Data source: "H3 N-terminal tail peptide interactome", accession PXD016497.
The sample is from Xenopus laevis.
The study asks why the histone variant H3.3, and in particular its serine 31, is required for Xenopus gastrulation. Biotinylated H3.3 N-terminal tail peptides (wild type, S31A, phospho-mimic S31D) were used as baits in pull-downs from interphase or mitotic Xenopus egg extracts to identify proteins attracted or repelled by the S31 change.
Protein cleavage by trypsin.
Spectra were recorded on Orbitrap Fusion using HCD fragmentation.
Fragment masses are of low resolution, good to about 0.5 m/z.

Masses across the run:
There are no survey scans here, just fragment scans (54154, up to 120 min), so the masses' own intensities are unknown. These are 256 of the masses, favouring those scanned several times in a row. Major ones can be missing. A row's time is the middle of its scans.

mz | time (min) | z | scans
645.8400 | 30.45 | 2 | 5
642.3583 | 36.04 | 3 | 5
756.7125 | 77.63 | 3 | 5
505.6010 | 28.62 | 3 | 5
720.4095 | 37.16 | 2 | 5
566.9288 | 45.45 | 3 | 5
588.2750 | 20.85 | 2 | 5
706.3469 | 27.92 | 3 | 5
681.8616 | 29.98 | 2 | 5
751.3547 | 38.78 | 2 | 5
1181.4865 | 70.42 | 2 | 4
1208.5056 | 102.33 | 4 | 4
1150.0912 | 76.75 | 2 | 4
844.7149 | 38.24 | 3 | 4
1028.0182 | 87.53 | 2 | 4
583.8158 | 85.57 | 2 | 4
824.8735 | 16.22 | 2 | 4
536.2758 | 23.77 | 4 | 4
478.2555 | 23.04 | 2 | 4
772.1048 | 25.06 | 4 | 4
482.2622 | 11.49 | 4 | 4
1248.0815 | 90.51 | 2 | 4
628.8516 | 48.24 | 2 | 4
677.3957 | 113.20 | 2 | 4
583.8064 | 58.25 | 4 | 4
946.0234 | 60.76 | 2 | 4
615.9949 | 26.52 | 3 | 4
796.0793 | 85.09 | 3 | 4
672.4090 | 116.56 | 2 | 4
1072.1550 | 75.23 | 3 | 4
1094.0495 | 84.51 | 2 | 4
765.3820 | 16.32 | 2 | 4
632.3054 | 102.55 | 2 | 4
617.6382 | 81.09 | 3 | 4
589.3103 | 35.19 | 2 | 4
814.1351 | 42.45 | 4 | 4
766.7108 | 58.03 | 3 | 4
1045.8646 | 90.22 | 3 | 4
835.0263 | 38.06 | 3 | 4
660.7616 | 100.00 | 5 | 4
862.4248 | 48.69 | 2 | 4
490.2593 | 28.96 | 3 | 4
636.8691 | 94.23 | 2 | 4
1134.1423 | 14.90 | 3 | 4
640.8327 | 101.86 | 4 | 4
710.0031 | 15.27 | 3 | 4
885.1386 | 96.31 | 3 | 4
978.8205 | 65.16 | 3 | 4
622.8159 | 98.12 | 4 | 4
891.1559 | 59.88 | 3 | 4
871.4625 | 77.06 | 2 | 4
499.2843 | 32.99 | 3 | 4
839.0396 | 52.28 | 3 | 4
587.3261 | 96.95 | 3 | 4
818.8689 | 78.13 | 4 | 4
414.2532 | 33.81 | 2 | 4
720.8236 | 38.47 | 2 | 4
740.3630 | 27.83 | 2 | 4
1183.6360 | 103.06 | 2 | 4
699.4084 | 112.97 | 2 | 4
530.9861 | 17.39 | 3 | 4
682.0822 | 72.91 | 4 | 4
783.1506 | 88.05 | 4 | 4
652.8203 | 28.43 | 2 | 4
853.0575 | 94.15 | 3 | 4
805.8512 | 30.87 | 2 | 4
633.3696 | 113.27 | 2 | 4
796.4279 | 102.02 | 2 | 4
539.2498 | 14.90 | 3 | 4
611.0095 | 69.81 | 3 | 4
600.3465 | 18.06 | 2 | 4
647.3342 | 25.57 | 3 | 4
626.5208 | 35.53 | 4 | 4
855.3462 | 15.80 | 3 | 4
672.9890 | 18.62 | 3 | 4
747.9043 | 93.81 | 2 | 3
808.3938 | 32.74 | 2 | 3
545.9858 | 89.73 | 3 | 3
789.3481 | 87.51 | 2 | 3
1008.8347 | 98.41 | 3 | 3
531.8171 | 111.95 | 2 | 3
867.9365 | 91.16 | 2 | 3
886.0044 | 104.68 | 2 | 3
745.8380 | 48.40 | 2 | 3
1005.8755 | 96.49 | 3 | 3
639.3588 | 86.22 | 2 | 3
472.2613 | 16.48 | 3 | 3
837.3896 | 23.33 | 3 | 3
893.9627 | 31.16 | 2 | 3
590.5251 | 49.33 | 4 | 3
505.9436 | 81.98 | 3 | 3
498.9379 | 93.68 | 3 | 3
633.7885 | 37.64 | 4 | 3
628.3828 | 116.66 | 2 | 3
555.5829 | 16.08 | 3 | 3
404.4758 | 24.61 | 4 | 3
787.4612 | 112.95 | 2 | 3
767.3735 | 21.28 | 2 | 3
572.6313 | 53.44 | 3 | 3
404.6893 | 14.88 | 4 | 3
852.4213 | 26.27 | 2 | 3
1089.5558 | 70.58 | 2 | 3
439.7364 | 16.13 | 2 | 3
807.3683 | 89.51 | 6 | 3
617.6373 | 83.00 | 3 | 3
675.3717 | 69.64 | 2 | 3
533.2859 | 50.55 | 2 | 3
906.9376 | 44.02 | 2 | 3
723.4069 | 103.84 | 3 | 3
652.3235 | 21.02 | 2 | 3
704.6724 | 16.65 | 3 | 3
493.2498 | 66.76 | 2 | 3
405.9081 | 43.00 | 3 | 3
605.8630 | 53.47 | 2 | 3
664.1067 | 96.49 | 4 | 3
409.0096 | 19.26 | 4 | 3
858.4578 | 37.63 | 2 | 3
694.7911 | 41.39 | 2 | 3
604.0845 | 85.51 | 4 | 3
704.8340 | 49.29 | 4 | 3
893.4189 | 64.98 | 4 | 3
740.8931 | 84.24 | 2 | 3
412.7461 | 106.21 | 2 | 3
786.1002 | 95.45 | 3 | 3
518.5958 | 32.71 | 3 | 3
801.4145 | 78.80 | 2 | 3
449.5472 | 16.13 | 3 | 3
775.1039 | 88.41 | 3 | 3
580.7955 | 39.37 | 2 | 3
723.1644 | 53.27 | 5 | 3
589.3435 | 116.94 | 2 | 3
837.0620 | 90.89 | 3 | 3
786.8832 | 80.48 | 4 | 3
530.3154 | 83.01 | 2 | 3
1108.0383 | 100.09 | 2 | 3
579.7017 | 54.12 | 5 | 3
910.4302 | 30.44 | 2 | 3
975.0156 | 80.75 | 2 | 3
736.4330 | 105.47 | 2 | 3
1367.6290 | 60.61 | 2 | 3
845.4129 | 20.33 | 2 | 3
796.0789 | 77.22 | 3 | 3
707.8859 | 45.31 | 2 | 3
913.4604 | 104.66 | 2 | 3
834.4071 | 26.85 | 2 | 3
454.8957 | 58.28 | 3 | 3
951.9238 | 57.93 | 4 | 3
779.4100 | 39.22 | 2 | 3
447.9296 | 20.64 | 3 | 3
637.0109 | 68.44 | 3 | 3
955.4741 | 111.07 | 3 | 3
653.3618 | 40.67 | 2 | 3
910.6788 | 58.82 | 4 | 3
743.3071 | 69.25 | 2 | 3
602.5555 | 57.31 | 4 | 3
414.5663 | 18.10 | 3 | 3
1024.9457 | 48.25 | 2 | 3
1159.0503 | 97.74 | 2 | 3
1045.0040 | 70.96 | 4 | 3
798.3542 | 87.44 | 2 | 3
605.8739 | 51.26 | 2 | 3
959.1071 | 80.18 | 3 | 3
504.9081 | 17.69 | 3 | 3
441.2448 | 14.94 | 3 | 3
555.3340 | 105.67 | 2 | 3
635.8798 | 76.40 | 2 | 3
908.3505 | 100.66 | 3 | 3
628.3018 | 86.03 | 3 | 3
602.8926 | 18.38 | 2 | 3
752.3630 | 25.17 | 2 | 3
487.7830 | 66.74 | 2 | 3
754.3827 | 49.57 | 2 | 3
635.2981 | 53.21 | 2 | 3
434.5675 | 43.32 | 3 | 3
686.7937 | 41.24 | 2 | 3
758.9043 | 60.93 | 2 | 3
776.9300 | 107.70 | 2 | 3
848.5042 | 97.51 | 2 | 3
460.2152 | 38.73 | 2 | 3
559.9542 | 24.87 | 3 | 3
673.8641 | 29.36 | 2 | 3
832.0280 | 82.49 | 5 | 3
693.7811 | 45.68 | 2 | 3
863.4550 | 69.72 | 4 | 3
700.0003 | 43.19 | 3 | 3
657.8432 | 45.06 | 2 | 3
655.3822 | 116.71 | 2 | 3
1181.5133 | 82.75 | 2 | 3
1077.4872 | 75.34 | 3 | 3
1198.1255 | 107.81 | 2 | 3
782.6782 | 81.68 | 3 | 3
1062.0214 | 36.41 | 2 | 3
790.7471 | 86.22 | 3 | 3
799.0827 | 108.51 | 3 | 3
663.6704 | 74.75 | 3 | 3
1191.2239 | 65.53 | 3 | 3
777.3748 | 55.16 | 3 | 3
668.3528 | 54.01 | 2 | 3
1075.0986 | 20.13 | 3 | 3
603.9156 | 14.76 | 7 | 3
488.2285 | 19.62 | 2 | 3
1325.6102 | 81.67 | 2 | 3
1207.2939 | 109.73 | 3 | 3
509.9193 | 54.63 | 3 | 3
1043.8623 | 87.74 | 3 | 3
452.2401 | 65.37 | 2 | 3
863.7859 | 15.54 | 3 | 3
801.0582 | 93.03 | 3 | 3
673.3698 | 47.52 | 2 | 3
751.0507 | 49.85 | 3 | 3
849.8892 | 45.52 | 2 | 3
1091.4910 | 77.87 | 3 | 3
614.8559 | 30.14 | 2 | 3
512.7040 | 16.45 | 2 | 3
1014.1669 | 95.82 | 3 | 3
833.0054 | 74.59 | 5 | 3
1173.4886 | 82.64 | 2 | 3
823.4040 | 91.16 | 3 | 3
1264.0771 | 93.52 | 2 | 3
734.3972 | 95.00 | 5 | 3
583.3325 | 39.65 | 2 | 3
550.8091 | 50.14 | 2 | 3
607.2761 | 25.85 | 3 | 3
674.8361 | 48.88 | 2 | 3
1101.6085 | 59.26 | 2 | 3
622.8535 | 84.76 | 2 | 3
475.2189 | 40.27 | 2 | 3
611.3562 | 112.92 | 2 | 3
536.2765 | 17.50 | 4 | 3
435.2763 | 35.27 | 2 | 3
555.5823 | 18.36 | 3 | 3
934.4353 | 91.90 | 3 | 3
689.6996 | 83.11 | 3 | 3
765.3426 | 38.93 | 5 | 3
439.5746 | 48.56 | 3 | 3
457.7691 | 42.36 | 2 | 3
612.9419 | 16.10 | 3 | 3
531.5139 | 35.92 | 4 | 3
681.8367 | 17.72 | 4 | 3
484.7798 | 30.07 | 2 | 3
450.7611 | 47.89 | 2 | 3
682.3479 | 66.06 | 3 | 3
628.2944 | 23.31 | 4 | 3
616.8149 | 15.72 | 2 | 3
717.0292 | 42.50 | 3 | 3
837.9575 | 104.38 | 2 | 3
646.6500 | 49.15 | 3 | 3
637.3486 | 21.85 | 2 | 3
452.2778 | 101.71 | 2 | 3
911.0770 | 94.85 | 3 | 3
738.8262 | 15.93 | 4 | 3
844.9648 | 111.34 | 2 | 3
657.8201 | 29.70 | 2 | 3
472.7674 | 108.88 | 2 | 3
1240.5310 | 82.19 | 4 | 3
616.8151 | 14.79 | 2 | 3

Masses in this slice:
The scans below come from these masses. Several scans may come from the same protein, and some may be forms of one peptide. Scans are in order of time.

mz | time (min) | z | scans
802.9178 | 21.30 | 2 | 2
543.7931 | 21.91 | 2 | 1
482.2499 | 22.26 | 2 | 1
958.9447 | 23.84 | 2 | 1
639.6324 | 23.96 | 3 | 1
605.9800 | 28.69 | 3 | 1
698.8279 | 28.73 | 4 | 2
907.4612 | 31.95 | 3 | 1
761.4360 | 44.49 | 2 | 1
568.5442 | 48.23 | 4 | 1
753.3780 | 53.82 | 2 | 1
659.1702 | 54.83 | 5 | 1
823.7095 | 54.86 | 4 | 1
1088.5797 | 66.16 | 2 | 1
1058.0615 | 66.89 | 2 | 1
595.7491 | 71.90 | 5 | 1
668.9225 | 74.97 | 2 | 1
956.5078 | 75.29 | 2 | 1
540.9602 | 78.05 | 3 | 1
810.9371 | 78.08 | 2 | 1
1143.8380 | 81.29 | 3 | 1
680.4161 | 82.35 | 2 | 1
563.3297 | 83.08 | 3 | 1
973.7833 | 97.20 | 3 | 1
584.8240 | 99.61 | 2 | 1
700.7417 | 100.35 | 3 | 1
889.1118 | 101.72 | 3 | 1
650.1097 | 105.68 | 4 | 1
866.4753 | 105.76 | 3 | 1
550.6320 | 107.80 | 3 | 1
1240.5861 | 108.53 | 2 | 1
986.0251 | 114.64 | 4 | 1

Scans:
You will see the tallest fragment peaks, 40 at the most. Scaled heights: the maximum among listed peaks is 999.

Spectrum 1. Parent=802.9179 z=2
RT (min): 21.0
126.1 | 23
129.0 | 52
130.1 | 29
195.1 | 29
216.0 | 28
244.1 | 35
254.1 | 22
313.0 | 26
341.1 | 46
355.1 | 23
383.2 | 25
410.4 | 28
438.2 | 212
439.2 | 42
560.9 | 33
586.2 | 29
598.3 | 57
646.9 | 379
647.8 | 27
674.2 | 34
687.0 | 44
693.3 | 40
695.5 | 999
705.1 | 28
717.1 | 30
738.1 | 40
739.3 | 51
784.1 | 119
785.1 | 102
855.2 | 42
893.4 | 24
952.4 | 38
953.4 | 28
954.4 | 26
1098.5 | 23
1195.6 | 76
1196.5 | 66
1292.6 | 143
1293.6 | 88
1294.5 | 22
Proposed sequence: SGAPPPSGSAVSTAPPPK (99%)
Fragment ions: 695.5 = y15++, 646.9 = y14++, 438.2 = y4, 1292.6 = y14, 1293.6 = y14 isotope, 1195.6 = y13, 1196.5 = y13 isotope, 598.3 = y13++, 129.0 = y1-H2O, 341.1 = y3, 439.2 = y4 isotope, 244.1 = y2, 216.0 = b3, 313.0 = b4, 1098.5 = y12

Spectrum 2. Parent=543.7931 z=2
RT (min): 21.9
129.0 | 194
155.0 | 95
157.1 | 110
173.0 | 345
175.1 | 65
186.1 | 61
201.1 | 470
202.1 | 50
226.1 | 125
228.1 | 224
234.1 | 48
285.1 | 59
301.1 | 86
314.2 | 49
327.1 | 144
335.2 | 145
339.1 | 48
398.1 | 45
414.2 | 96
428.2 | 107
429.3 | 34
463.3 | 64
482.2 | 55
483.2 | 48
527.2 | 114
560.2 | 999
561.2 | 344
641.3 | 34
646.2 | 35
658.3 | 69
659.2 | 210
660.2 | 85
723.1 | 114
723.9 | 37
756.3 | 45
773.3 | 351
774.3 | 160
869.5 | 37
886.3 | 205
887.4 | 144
Proposed sequence: AEINVPQTSK (99%)
Fragment ions: 560.2 = y5, 201.1 = b2, 773.3 = y7, 173.0 = a2, 561.2 = y5 isotope, 659.2 = y6, 886.3 = y8, 129.0 = y1-H2O, 774.3 = y7 isotope, 335.2 = y3, 887.4 = y8 isotope, 527.2 = b5, 428.2 = b4, 660.2 = y6 isotope, 463.3 = y4, 314.2 = b3, 234.1 = y2, 756.3 = y7-NH3, 869.5 = y8-NH3, 641.3 = y6-H2O, 429.3 = b4 isotope

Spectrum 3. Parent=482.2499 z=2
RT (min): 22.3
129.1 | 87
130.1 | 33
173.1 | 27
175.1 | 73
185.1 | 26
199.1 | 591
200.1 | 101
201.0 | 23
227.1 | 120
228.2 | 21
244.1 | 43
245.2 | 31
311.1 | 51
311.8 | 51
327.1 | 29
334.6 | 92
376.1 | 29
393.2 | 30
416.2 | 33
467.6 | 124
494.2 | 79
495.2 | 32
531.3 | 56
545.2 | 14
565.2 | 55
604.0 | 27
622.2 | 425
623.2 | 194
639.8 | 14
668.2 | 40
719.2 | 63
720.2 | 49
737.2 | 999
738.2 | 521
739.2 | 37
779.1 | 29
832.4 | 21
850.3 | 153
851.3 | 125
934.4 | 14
Proposed sequence: IIDGATMSR (99%)
Fragment ions: 737.2 = y7, 199.1 = a2, 738.2 = y7 isotope, 622.2 = y6, 623.2 = y6 isotope, 850.3 = y8, 227.1 = b2, 494.2 = y4, 175.1 = y1, 719.2 = y7-H2O, 565.2 = y5, 311.8 = y6++, 244.1 = y2-H2O, 495.2 = y4 isotope, 393.2 = y3, 376.1 = y3-NH3, 832.4 = y8-H2O

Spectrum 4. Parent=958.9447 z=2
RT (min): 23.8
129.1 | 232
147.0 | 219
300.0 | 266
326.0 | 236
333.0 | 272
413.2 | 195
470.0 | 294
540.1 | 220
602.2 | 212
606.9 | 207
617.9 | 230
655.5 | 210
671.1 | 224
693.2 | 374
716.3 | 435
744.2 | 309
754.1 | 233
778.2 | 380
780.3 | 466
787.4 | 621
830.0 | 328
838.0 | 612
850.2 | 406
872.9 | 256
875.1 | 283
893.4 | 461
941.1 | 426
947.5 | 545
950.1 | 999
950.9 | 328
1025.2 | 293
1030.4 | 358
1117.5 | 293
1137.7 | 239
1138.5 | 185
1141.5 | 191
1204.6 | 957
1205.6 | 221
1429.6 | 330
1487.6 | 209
Proposed sequence: [Acetyl]-AETSGPQSSHISSSSVGEK (99%)
Fragment ions: 950.1 = precursor-H2O++, 1204.6 = y12, 787.4 = y16++, 838.0 = y17++, 780.3 = y8, 893.4 = y9, 693.2 = y7, 1030.4 = y10, 1429.6 = y14, 744.2 = y15++, 470.0 = b5-H2O, 1117.5 = y11, 333.0 = y3, 1137.7 = b11, 326.0 = b3-H2O, 129.1 = y1-H2O, 1205.6 = y12 isotope, 147.0 = y1, 413.2 = b4-H2O, 1138.5 = b11 isotope

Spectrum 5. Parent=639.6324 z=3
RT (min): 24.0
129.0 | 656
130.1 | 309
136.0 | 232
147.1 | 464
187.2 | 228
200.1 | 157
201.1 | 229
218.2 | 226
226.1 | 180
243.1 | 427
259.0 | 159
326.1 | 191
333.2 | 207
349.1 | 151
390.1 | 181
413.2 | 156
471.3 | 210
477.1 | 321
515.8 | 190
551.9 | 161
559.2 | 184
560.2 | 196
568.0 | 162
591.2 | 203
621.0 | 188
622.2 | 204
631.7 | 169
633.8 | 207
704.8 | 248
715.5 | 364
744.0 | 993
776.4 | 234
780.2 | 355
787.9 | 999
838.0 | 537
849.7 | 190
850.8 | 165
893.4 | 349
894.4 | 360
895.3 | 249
The same neutral mass as scan 4, at another charge and at about the same time. Recurring here: that scan's y1, y3, y8, y9, y15++ and y17++.
Proposed sequence: [Acetyl]-AETSGPQSSHISSSSVGEK (99%)
Fragment ions: 744.0 = y15++, 129.0 = y1-H2O, 838.0 = y17++, 147.1 = y1, 243.1 = b2, 715.5 = y14++, 780.2 = y8, 893.4 = y9, 633.8 = precursor-H2O+++, 333.2 = y3, 560.2 = b11-H2O++, 326.1 = b3-H2O, 515.8 = y10++, 559.2 = y11++ or y17+++, 413.2 = b4-H2O

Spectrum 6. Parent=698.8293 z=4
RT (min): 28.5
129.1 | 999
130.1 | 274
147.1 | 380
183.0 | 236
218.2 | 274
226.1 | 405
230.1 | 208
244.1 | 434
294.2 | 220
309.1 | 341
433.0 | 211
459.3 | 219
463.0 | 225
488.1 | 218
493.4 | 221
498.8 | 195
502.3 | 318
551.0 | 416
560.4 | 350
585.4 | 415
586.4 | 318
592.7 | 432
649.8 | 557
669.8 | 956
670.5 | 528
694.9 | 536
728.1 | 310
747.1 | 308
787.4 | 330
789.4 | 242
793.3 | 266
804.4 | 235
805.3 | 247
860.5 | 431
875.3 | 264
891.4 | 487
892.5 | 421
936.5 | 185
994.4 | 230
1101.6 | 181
Proposed sequence: no confident match

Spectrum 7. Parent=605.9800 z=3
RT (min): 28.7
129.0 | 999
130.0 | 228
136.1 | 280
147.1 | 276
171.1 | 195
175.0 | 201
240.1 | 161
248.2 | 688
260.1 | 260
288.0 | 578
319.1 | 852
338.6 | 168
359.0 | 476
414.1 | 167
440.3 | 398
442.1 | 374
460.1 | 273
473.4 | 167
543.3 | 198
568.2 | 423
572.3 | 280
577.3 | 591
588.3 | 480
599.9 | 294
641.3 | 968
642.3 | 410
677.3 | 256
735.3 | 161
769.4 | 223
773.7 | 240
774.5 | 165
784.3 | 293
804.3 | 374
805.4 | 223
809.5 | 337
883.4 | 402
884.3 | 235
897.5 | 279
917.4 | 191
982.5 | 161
Proposed sequence: TPASADYQVVTDKPAPR (99%)
Fragment ions: 568.2 = y5, 883.4 = y8, 440.3 = y4, 442.1 = y8++, 809.5 = y15++, 599.9 = precursor-H2O+++, 784.3 = y7, 136.1 = immonium Y, 572.3 = y16+++, 773.7 = y14++, 884.3 = y8 isotope, 175.0 = y1, 543.3 = b6, 982.5 = y9

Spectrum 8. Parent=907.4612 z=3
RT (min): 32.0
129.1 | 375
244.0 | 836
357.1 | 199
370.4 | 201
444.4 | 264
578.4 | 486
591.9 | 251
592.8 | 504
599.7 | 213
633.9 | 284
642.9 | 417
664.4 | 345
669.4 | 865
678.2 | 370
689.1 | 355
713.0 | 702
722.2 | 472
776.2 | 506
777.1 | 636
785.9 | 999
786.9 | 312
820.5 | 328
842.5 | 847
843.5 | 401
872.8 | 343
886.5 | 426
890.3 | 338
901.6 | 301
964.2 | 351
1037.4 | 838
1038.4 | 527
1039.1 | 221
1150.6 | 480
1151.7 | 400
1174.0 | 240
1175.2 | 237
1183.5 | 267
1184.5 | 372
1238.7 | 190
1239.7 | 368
Proposed sequence: KEQTARDSPAVTASQLSSSSSSASIPK (90%)
Fragment ions: 785.9 = b15++, 842.5 = b16++, 1037.4 = y11, 244.0 = y2, 1038.4 = y11 isotope, 776.2 = y8, 1150.6 = y12, 722.2 = b14++, 642.9 = b12++, 1151.7 = y12 isotope, 129.1 = y1-H2O, 678.2 = b13++ or b20+++, 689.1 = y7, 901.6 = precursor-H2O+++, 633.9 = b12-H2O++, 1183.5 = b11, 444.4 = y4, 1174.0 = b24-NH3++ or b24-H2O++, 357.1 = y3, 1238.7 = b25++

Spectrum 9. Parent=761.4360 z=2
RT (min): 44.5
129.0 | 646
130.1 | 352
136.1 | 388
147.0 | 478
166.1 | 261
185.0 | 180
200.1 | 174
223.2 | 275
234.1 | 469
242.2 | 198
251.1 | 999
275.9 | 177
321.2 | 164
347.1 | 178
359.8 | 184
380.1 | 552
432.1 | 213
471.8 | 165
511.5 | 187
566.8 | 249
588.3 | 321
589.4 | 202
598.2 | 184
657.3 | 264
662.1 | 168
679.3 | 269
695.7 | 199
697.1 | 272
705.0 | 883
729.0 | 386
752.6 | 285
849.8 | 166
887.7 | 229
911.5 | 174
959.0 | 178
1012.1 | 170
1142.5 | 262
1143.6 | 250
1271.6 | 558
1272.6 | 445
Proposed sequence: LHEAEILKQLAEK (99%)
Fragment ions: 251.1 = b2, 705.0 = y12++, 129.0 = y1-H2O, 1271.6 = y11, 380.1 = b3, 147.0 = y1, 1272.6 = y11 isotope, 588.3 = y5, 752.6 = precursor-H2O++, 223.2 = a2, 1142.5 = y10, 347.1 = y3, 471.8 = y8++

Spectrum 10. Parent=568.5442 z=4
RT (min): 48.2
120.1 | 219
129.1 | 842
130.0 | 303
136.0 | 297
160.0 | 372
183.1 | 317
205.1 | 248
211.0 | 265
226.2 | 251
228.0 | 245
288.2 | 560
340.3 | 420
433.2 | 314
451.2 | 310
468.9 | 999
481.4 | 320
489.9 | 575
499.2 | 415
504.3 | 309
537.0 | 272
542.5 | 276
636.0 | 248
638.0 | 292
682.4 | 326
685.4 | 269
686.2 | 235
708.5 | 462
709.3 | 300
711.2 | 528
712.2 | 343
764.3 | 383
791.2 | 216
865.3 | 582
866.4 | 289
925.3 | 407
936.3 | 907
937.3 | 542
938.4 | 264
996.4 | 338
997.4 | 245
Proposed sequence: MTANTHLLNPLEPQNAEHLK (90%)
Fragment ions: 468.9 = y8++, 936.3 = y8, 129.1 = y1-H2O, 937.3 = y8 isotope, 711.2 = y6, 996.4 = b9, 638.0 = y11++ or b6-H2O, 205.1 = a2, 997.4 = b9 isotope

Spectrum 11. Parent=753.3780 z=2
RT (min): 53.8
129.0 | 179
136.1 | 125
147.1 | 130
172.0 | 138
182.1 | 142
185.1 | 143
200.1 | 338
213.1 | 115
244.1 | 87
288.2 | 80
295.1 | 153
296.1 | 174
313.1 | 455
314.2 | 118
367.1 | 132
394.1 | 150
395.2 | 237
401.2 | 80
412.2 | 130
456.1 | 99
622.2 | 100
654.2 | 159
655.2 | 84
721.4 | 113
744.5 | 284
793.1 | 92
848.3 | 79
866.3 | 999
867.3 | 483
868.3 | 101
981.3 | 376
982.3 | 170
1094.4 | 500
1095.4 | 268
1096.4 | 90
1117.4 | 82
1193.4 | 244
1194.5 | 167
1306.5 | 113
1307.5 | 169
Proposed sequence: QALVLDPDNETYK (99%)
Fragment ions: 866.3 = y7, 1094.4 = y9, 867.3 = y7 isotope, 313.1 = b3, 981.3 = y8, 200.1 = b2, 744.5 = precursor-H2O++, 1193.4 = y10, 395.2 = b4-NH3, 129.0 = y1-H2O, 296.1 = b3-NH3, 982.3 = y8 isotope, 1194.5 = y10 isotope, 654.2 = y5, 295.1 = b3-H2O, 394.1 = b4-H2O or y3-NH3, 182.1 = b2-H2O, 172.0 = a2, 147.1 = y1, 412.2 = b4, 136.1 = immonium Y, 1306.5 = y11, 622.2 = b6-H2O, 655.2 = y5 isotope, 848.3 = y7-H2O

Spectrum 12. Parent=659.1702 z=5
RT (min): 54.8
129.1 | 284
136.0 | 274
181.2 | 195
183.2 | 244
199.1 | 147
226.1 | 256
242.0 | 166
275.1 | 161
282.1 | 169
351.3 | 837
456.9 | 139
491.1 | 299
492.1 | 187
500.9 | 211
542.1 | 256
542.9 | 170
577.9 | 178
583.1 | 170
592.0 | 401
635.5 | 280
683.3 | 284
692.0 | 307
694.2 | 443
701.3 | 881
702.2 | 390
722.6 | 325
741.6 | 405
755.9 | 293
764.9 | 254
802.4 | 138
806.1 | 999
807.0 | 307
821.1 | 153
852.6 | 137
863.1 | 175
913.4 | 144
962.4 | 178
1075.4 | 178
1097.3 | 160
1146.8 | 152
Proposed sequence: IGPKKPLPDHVSIVEPKDEIVPTTPISEQK (99%)
Fragment ions: 806.1 = b15++, 701.3 = y6, 351.3 = y6++, 694.2 = b19+++, 741.6 = b14++, 592.0 = b11++, 702.2 = y6 isotope, 692.0 = b13++, 491.1 = y4, 129.1 = y1-H2O, 635.5 = b12++, 764.9 = b21+++, 500.9 = y9++, 275.1 = y2, 1097.3 = b20++, 1146.8 = b21++, 199.1 = b4++, 802.4 = y7

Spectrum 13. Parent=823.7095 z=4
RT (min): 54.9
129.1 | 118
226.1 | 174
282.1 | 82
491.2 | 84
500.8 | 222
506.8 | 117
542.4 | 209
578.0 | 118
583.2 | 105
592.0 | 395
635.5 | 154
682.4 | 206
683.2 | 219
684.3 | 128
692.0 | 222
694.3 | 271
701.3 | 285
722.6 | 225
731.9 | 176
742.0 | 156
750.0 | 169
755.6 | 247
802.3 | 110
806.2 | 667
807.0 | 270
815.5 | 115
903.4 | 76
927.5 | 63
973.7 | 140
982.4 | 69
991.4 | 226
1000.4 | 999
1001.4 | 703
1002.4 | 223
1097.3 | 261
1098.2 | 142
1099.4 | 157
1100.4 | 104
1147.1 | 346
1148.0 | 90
Same neutral mass as scan 12, at another charge and at about the same time. Recurring here: that scan's b15++, b19+++, b20++, b21++, y4, y6, y7 and y9++.
Proposed sequence: IGPKKPLPDHVSIVEPKDEIVPTTPISEQK (90%)
Fragment ions: 1000.4 = y9, 1001.4 = y9 isotope, 806.2 = b15++, 592.0 = b11++, 1147.1 = b21++, 701.3 = y6, 694.3 = b19+++, 1097.3 = b20++, 692.0 = b13++, 500.8 = y9++, 683.2 = y6-H2O, 542.4 = b10++, 731.9 = b20+++, 1099.4 = y10, 635.5 = b12++, 684.3 = y6-H2O isotope, 802.3 = y7, 1100.4 = y10 isotope, 491.2 = y4, 903.4 = y8, 982.4 = y9-H2O

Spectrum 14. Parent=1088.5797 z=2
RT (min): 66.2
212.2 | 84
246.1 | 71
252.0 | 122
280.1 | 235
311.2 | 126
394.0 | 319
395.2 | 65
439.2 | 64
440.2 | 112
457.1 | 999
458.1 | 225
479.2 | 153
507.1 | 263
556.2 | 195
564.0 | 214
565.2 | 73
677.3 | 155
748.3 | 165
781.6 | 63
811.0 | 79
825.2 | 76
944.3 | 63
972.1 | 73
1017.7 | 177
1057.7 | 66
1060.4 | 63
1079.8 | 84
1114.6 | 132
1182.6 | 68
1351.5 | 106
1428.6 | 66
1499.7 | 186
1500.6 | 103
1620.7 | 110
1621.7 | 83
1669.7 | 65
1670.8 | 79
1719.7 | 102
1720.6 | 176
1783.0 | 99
Proposed sequence: AAHNIGIAMDTQQGLVVPNVK (99%)
Fragment ions: 457.1 = y4, 394.0 = b4, 507.1 = b5, 280.1 = b3, 458.1 = y4 isotope, 564.0 = b6, 556.2 = y5, 1499.7 = y14, 1017.7 = y19++, 748.3 = b8, 677.3 = b7, 479.2 = a5, 252.0 = a3, 440.2 = y4-NH3, 1620.7 = b16, 1351.5 = b13, 1500.6 = y14 isotope, 1719.7 = b17, 1783.0 = y17, 1079.8 = precursor-H2O++, 1621.7 = b16 isotope, 1670.8 = y16 isotope, 811.0 = b16++, 825.2 = y8, 565.2 = b6 isotope, 246.1 = y2, 1182.6 = y11, 1428.6 = y13, 395.2 = b4 isotope, 1669.7 = y16, 439.2 = y4-H2O

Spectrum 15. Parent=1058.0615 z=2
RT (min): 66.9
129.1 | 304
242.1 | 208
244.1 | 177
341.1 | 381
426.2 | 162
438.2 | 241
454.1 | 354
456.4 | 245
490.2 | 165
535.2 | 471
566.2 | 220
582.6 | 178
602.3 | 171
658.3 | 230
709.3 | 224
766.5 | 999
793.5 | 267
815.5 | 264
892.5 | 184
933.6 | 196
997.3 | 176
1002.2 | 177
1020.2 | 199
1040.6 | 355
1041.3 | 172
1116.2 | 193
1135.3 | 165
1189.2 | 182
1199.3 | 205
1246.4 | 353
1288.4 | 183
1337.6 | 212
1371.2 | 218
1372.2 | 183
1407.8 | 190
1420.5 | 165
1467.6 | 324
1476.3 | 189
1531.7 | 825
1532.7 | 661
Proposed sequence: QTGAILPPSPQM[Oxidation]EITPPPPK (90%)
Fragment ions: 766.5 = y14++, 1531.7 = y14, 1532.7 = y14 isotope, 535.2 = y5, 341.1 = y3, 454.1 = b5-NH3, 129.1 = y1-H2O, 438.2 = y4, 566.2 = b6-H2O, 1337.6 = y12, 244.1 = y2

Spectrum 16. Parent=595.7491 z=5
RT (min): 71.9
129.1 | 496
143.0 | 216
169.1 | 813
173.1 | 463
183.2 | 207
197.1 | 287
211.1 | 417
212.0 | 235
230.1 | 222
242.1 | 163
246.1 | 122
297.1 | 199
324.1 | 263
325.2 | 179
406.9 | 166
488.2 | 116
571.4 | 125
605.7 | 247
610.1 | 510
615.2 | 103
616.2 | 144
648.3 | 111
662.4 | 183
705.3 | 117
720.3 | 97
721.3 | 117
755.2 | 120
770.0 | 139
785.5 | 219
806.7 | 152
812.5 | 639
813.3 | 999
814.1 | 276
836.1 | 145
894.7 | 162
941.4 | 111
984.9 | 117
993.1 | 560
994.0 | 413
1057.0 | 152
Proposed sequence: AASIPVPLIKPVVFTGKDVTEPVKGFHK (90%)
Fragment ions: 812.5 = y7, 993.1 = y18++, 129.1 = y1-H2O, 230.1 = b3, 143.0 = b2, 662.4 = y18+++, 406.9 = y7++, 1057.0 = y19++, 616.2 = y5, 571.4 = y10++, 705.3 = y19+++, 721.3 = y13++ or a8, 488.2 = y4, 941.4 = y8

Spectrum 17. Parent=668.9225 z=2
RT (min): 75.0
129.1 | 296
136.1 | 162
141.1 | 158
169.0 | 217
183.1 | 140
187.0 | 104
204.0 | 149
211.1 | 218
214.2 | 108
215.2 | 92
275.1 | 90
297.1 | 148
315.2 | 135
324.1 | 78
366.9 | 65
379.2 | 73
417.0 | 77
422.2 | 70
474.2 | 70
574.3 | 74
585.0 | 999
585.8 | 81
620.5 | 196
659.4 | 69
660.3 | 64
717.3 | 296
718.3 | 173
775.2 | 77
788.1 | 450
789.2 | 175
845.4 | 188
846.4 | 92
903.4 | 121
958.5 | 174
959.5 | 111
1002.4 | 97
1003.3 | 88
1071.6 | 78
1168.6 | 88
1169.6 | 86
Proposed sequence: PAPLIKPVVFAGK (99%)
Fragment ions: 585.0 = y11++, 129.1 = y1-H2O, 717.3 = y7 or b7, 169.0 = b2, 845.4 = y8, 958.5 = y9, 141.1 = a2, 204.0 = y2, 959.5 = y9 isotope, 187.0 = y2-NH3, 846.4 = y8 isotope, 275.1 = y3, 1168.6 = y11, 1071.6 = y10, 379.2 = b4, 422.2 = y4, 474.2 = b5-H2O

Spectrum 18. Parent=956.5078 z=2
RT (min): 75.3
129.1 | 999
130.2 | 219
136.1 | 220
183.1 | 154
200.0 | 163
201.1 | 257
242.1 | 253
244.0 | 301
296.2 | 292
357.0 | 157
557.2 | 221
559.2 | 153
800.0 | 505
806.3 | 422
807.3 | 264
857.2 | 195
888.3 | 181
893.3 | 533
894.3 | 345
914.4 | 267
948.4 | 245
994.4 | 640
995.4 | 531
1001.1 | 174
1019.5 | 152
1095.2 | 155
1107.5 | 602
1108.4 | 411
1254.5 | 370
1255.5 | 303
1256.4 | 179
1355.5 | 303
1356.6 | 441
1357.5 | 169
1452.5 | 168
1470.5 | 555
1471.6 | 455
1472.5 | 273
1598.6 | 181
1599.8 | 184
Proposed sequence: VTIKDTFLTSPEELYR (99%)
Fragment ions: 994.4 = y8, 1107.5 = y9, 1470.5 = y12, 893.3 = y7, 800.0 = y13++, 1471.6 = y12 isotope, 806.3 = y6, 1108.4 = y9 isotope, 1254.5 = y10, 894.3 = y7 isotope, 1355.5 = y11, 1255.5 = y10 isotope, 296.2 = b3-H2O, 807.3 = y6 isotope, 201.1 = b2, 948.4 = precursor-NH3++, 557.2 = b5, 136.1 = immonium Y, 1599.8 = y13 isotope, 1598.6 = y13, 1452.5 = y12-H2O, 183.1 = b2-H2O, 1019.5 = b9

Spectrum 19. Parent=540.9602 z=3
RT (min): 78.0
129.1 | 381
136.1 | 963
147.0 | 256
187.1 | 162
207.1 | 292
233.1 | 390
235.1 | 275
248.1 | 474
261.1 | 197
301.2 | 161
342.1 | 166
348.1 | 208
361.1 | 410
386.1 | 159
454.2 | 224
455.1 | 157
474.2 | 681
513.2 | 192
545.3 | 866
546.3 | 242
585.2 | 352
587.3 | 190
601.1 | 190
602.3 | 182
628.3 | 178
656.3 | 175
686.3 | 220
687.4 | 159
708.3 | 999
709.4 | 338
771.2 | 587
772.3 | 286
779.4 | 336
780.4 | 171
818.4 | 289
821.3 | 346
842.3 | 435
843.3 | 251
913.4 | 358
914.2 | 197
Proposed sequence: KPDIMADAAYAILTK (99%)
Fragment ions: 708.3 = y6, 136.1 = immonium Y, 545.3 = y5, 474.2 = y4, 771.2 = b7, 248.1 = y2, 842.3 = b8, 361.1 = y3, 129.1 = y1-H2O, 913.4 = b9, 585.2 = b5, 709.4 = y6 isotope, 779.4 = y7, 772.3 = b7 isotope, 147.0 = y1, 843.3 = b8 isotope, 546.3 = y5 isotope, 454.2 = b4, 914.2 = b9 isotope, 628.3 = a6, 656.3 = b6, 780.4 = y7 isotope, 386.1 = b7++

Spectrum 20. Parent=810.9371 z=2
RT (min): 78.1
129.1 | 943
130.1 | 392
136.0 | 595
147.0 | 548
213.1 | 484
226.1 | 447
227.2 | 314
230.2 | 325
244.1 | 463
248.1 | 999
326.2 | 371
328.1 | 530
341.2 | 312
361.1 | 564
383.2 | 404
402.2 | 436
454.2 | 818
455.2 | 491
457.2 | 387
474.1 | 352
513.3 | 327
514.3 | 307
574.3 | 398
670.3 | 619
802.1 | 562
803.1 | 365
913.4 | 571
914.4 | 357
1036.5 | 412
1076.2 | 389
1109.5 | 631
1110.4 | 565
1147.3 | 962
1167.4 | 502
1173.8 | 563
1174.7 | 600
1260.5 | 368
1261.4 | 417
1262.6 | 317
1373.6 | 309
Same neutral mass as scan 19, at another charge and at about the same time. The peaks in common include that scan's b4, b9, y1, y2, y3 and y4.
Proposed sequence: KPDIMADAAYAILTK (99%)
Fragment ions: 248.1 = y2, 1147.3 = b11, 454.2 = b4, 136.0 = immonium Y, 913.4 = b9, 361.1 = y3, 802.1 = precursor-H2O++, 147.0 = y1, 1167.4 = y11, 226.1 = b2, 1036.5 = y10, 574.3 = b11++, 457.2 = b9++ or y4-NH3, 1260.5 = b12, 914.4 = b9 isotope, 474.1 = y4, 341.2 = b3, 1373.6 = b13

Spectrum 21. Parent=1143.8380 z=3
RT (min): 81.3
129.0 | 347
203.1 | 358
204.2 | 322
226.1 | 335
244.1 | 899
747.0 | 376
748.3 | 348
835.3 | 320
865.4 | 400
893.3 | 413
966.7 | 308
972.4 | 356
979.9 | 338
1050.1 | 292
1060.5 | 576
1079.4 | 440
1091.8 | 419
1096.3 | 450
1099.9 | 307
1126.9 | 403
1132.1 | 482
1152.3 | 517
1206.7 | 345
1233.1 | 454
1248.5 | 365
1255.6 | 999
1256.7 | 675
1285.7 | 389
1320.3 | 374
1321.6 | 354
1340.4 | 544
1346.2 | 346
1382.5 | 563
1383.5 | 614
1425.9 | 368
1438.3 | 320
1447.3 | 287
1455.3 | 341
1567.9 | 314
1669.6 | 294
Proposed sequence: MVSNSTENGPPTVWTGTWTPHMNSVHMNQMG as its M+1 isotope (60%)
Fragment ions: 1382.5 = y12, 1340.4 = y24++, 1132.1 = b21-H2O++, 1285.7 = y11, 203.1 = a2, 1206.7 = y21++ or b22++, 1099.9 = y30+++, 1669.6 = y14

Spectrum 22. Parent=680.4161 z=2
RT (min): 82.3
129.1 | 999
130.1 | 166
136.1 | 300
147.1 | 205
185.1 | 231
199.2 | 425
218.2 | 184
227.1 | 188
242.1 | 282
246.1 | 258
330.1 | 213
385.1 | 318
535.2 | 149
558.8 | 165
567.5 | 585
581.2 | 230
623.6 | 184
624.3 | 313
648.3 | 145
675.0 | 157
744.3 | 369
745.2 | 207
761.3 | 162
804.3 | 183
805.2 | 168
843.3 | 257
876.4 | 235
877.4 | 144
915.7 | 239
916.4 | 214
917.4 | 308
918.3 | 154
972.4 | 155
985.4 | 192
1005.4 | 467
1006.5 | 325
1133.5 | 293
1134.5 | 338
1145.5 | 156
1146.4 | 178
Proposed sequence: ILKEDILGFLAK (99%)
Fragment ions: 129.1 = y1-H2O, 567.5 = y10++, 1005.4 = y9, 199.2 = a2, 1006.5 = y9 isotope, 624.3 = y11++, 1133.5 = y10, 876.4 = y8, 581.2 = b5-H2O, 147.1 = y1, 227.1 = b2, 218.2 = y2, 761.3 = y7, 535.2 = y5, 648.3 = y6, 877.4 = y8 isotope

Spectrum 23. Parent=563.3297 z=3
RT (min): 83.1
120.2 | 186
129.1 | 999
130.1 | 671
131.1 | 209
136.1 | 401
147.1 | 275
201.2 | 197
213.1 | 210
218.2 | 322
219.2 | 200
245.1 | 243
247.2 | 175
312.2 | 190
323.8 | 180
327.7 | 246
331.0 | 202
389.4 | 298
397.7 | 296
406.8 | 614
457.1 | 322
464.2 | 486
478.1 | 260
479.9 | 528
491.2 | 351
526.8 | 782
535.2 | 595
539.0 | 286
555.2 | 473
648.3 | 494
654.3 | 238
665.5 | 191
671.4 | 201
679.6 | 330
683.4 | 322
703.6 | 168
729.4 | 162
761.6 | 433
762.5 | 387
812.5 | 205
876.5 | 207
Against scan 22, this peptide measures about 328.15 Da heavier. The peaks in common include scan 22's y1, y2, y5, y6, y7 and y8. Moved by the same mass: scan 22's b2 to 555.2 (b5 here).
Proposed sequence: DGRILKEDILGFLAK (99%)
Fragment ions: 129.1 = y1-H2O, 406.8 = b7++, 535.2 = y5, 648.3 = y6, 464.2 = b8++, 555.2 = b5, 761.6 = y7, 491.2 = b13+++, 679.6 = b12++, 218.2 = y2, 683.4 = b6, 397.7 = b7-H2O++, 147.1 = y1, 478.1 = y4, 876.5 = y8, 812.5 = b7, 331.0 = y3, 201.2 = y2-NH3, 312.2 = b3-NH3, 120.2 = immonium F

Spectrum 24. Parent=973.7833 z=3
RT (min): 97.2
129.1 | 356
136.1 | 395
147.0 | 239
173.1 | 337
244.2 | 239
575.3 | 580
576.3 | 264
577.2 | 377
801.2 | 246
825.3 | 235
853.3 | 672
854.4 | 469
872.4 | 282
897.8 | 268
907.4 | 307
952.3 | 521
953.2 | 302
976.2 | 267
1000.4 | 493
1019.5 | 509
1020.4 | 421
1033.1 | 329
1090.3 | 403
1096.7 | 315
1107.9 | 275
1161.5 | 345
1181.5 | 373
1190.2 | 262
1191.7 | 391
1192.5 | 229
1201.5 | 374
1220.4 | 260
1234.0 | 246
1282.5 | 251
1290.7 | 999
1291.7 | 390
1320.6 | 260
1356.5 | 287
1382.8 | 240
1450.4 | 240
Proposed sequence: DAGHATDNAVNSAMNMGATAFNIDNVGIK (90%)
Fragment ions: 853.3 = b9, 952.3 = b10, 1019.5 = y9, 854.4 = b9 isotope, 1020.4 = y9 isotope, 1191.7 = y11, 577.2 = b12++, 129.1 = y1-H2O, 953.2 = b10 isotope, 872.4 = y8, 801.2 = b16++, 147.0 = y1, 825.3 = a9, 1192.5 = y11 isotope

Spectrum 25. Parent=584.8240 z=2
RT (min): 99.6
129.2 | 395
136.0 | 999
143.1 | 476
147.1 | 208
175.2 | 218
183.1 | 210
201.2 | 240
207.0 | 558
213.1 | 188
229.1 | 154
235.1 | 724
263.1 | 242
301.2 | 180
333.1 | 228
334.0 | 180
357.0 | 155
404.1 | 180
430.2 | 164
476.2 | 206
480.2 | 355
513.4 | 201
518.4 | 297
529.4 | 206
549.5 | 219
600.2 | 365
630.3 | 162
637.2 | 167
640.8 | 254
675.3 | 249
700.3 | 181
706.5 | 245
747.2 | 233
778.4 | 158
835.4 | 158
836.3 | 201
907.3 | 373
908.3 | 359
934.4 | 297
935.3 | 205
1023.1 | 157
Proposed sequence: AYVELLFWK (99%)
Fragment ions: 136.0 = immonium Y, 235.1 = b2, 207.0 = a2, 129.2 = y1-H2O, 480.2 = y3, 934.4 = y7, 706.5 = y5, 333.1 = y2, 549.5 = y8++, 147.1 = y1, 935.3 = y7 isotope, 836.3 = b7, 835.4 = y6

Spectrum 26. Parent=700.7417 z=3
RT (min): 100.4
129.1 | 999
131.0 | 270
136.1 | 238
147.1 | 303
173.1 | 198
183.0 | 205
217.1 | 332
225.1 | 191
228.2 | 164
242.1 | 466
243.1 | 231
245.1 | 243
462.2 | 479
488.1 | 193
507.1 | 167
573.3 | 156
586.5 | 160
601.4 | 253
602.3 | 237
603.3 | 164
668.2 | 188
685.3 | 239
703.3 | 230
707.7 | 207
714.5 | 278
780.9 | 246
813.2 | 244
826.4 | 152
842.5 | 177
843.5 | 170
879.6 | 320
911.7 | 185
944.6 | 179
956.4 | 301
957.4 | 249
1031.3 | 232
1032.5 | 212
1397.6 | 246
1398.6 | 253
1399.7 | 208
Proposed sequence: LQSFKVPSSGINQILELVK (99%)
Fragment ions: 129.1 = y1-H2O, 242.1 = b2, 147.1 = y1, 956.4 = y8, 714.5 = y6, 601.4 = y5, 813.2 = y15++, 245.1 = y4++, 703.3 = b6, 488.1 = b9++ or y4, 225.1 = b2-NH3, 842.5 = y7, 228.2 = y2-H2O, 573.3 = b11++

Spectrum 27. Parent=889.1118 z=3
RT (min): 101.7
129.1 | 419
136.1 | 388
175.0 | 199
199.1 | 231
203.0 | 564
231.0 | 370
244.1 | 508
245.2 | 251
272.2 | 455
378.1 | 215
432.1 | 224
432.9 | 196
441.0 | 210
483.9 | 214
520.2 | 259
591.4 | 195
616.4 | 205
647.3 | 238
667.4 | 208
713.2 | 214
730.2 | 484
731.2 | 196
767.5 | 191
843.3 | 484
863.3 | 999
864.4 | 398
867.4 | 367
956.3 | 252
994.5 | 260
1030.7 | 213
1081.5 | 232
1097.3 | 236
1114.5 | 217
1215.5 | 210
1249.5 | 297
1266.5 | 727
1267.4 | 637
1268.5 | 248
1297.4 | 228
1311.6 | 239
Proposed sequence: KGPALSIAEVDTESGDTMPFVMLTR (90%)
Fragment ions: 863.3 = y7, 864.4 = y7 isotope, 867.4 = b9, 1249.5 = y11-H2O, 994.5 = y8, 520.2 = y4, 1311.6 = b13, 647.3 = b13-H2O++, 1081.5 = b11, 483.9 = b10++, 667.4 = b7, 175.0 = y1

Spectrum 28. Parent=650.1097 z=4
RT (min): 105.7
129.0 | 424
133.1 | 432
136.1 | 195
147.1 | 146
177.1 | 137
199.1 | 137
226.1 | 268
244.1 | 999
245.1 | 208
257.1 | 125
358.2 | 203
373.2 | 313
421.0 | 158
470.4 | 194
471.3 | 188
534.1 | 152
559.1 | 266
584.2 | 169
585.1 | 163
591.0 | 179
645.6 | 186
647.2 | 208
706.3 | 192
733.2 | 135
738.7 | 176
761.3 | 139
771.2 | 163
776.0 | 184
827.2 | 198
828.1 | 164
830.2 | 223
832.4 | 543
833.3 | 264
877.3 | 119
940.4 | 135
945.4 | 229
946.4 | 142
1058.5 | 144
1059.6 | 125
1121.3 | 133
Proposed sequence: [Gln->pyro-Glu]-QATHLINALIKDPDKEIDELIPK (99%)
Fragment ions: 244.1 = y2, 832.4 = b8, 129.0 = y1-H2O, 226.1 = y2-H2O, 833.3 = b8 isotope, 945.4 = b9, 647.2 = b6, 827.2 = y14++ or y7, 470.4 = y4, 706.3 = y12++, 591.0 = b16+++, 421.0 = b4, 534.1 = b5, 147.1 = y1, 1058.5 = b10, 946.4 = b9 isotope, 761.3 = b7, 1121.3 = b20++

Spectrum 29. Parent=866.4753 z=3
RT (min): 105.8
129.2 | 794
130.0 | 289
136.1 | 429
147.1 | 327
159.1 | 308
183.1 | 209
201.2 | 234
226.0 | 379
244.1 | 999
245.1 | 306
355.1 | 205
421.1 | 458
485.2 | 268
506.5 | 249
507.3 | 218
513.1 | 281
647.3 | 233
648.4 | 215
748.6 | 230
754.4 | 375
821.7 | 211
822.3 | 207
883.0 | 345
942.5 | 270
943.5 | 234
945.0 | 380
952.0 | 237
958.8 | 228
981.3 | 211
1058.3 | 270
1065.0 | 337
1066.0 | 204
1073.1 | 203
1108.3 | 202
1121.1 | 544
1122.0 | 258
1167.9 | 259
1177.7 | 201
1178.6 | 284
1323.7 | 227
The same neutral mass as scan 28, in a different charge state and at about the same time. Recurring here: that scan's b4, b6, b10, b20++, y1 and y2.
Proposed sequence: [Gln->pyro-Glu]-QATHLINALIKDPDKEIDELIPK (99%)
Fragment ions: 244.1 = y2, 129.2 = y1-H2O, 1121.1 = b20++, 421.1 = b4, 226.0 = y2-H2O, 1065.0 = b19++, 147.1 = y1, 942.5 = b17++, 1058.3 = b10, 647.3 = b6, 748.6 = b14-H2O++, 821.7 = b15++, 183.1 = b2, 1177.7 = b21++

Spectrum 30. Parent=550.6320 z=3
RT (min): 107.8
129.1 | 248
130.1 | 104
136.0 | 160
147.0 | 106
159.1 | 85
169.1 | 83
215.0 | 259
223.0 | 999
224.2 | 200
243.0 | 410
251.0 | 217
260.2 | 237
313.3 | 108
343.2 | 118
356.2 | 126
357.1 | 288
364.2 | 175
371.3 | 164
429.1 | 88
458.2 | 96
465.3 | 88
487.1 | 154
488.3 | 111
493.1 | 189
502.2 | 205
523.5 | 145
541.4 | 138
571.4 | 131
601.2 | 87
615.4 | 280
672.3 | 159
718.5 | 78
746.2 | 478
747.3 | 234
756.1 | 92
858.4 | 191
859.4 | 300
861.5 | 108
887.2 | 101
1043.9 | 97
Proposed sequence: SYLENPSLMLLELK (99%)
Fragment ions: 223.0 = a2, 746.2 = y6, 243.0 = y2-NH3, 859.4 = y7, 615.4 = y5, 129.1 = y1-H2O, 260.2 = y2, 747.3 = y6 isotope, 251.0 = b2, 502.2 = y4, 493.1 = b4, 364.2 = b3, 136.0 = immonium Y, 147.0 = y1

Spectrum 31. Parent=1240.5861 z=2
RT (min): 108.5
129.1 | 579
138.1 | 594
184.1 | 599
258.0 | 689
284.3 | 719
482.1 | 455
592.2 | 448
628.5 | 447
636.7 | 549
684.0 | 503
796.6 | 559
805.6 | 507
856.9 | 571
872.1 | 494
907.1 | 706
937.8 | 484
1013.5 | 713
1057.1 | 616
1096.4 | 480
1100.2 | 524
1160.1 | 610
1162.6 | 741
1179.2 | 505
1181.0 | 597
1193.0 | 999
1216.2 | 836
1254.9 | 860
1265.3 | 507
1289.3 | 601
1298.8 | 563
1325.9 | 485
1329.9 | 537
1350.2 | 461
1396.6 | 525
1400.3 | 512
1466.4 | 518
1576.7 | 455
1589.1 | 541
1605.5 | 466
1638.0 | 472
Proposed sequence: unknown

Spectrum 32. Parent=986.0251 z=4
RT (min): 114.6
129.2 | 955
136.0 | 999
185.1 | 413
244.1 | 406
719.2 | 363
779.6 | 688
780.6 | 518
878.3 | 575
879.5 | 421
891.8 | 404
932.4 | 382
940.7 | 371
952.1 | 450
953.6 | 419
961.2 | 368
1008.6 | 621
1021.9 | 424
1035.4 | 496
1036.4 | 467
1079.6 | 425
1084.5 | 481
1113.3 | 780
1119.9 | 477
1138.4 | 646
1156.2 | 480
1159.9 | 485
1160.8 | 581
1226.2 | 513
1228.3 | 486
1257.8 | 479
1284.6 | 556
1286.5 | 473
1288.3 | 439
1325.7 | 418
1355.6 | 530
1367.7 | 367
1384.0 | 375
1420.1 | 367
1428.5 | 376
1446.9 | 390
Proposed sequence: not identified

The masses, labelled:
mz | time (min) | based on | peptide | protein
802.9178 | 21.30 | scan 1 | SGAPPPSGSAVSTAPPPK | srpk1.S
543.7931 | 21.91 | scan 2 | AEINVPQTSK | ahsa1.L
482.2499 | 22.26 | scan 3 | IIDGATMSR | dbt.L
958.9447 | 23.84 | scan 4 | [Acetyl]-AETSGPQSSHISSSSVGEK | rtn3-a
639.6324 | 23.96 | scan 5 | [Acetyl]-AETSGPQSSHISSSSVGEK | rtn3-a
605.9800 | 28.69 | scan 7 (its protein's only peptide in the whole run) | TPASADYQVVTDKPAPR | Nucleoporin NUP53 (A0A974BUH9) (rests on one peptide)
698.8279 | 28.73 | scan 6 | unknown | -
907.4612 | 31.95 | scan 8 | KEQTARDSPAVTASQLSSSSSSASIPK | prim2.S
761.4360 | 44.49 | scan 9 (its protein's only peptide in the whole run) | LHEAEILKQLAEK | stmn1-a (rests on one peptide)
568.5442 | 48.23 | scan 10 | MTANTHLLNPLEPQNAEHLK | srpk1.S
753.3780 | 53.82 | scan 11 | QALVLDPDNETYK | a variant or close relative of sgta.S
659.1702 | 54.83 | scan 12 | IGPKKPLPDHVSIVEPKDEIVPTTPISEQK | rps3-a (or a close relative)
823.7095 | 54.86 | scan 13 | IGPKKPLPDHVSIVEPKDEIVPTTPISEQK | rps3-a (or a close relative)
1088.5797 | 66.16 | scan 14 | AAHNIGIAMDTQQGLVVPNVK | dbt.L
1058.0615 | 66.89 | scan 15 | QTGAILPPSPQM[Oxidation]EITPPPPK | dbt.L
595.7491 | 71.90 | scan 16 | AASIPVPLIKPVVFTGKDVTEPVKGFHK | a variant or close relative of dbt.L
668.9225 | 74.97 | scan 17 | PAPLIKPVVFAGK | dbt.L
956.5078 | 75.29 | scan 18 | VTIKDTFLTSPEELYR | ahsa1.L
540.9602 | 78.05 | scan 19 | KPDIMADAAYAILTK | hsdl2
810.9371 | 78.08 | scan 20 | KPDIMADAAYAILTK | hsdl2
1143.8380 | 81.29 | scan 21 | MVSNSTENGPPTVWTGTWTPHMNSVHMNQMG as its M+1 isotope (uncertain) | Ankyrin repeat domain-containing protein 17 (A0A1L8HVD9), if the peptide is right
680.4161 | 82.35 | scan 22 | ILKEDILGFLAK | dbt.L
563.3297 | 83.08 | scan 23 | DGRILKEDILGFLAK | dbt.L
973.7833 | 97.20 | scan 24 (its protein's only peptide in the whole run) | DAGHATDNAVNSAMNMGATAFNIDNVGIK | spart.L (rests on one peptide)
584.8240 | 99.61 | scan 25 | AYVELLFWK | timeless.L
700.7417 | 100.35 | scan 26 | LQSFKVPSSGINQILELVK | prim2.S
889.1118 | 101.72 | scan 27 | KGPALSIAEVDTESGDTMPFVMLTR | upf2.S
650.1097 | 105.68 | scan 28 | [Gln->pyro-Glu]-QATHLINALIKDPDKEIDELIPK | Ankyrin repeat domain-containing protein 17 (A0A1L8HVD9)
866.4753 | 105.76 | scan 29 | [Gln->pyro-Glu]-QATHLINALIKDPDKEIDELIPK | Ankyrin repeat domain-containing protein 17 (A0A1L8HVD9)
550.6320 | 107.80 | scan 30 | SYLENPSLMLLELK | dbt.L
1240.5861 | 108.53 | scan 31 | unknown | -
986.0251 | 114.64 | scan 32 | unknown | -

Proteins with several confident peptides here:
- Scans 1 and 10: 2 peptides of non-specific serine/threonine protein kinase (srpk1.S, A0A8J1MBC9). These scans cover residues 247-264 and 435-454 of its 618 residues.
- Scans 2 and 18: 2 peptides of Activator of 90 kDa heat shock protein ATPase homolog 1 (ahsa1.L, Q6GQ65). These scans cover residues 183-192 and 208-223 of its 337 residues.
- Scans 3, 14, 15, 16, 17, 22, 23 and 30: 8 peptides of Dihydrolipoamide acetyltransferase component of pyruvate dehydrogenase complex (dbt.L, Q642P5) or of its close relatives.
- Scans 8 and 26: 2 peptides of DNA primase large subunit (prim2.S, A0A1L8G3G3). These scans cover residues 404-422 and 469-495 of its 513 residues.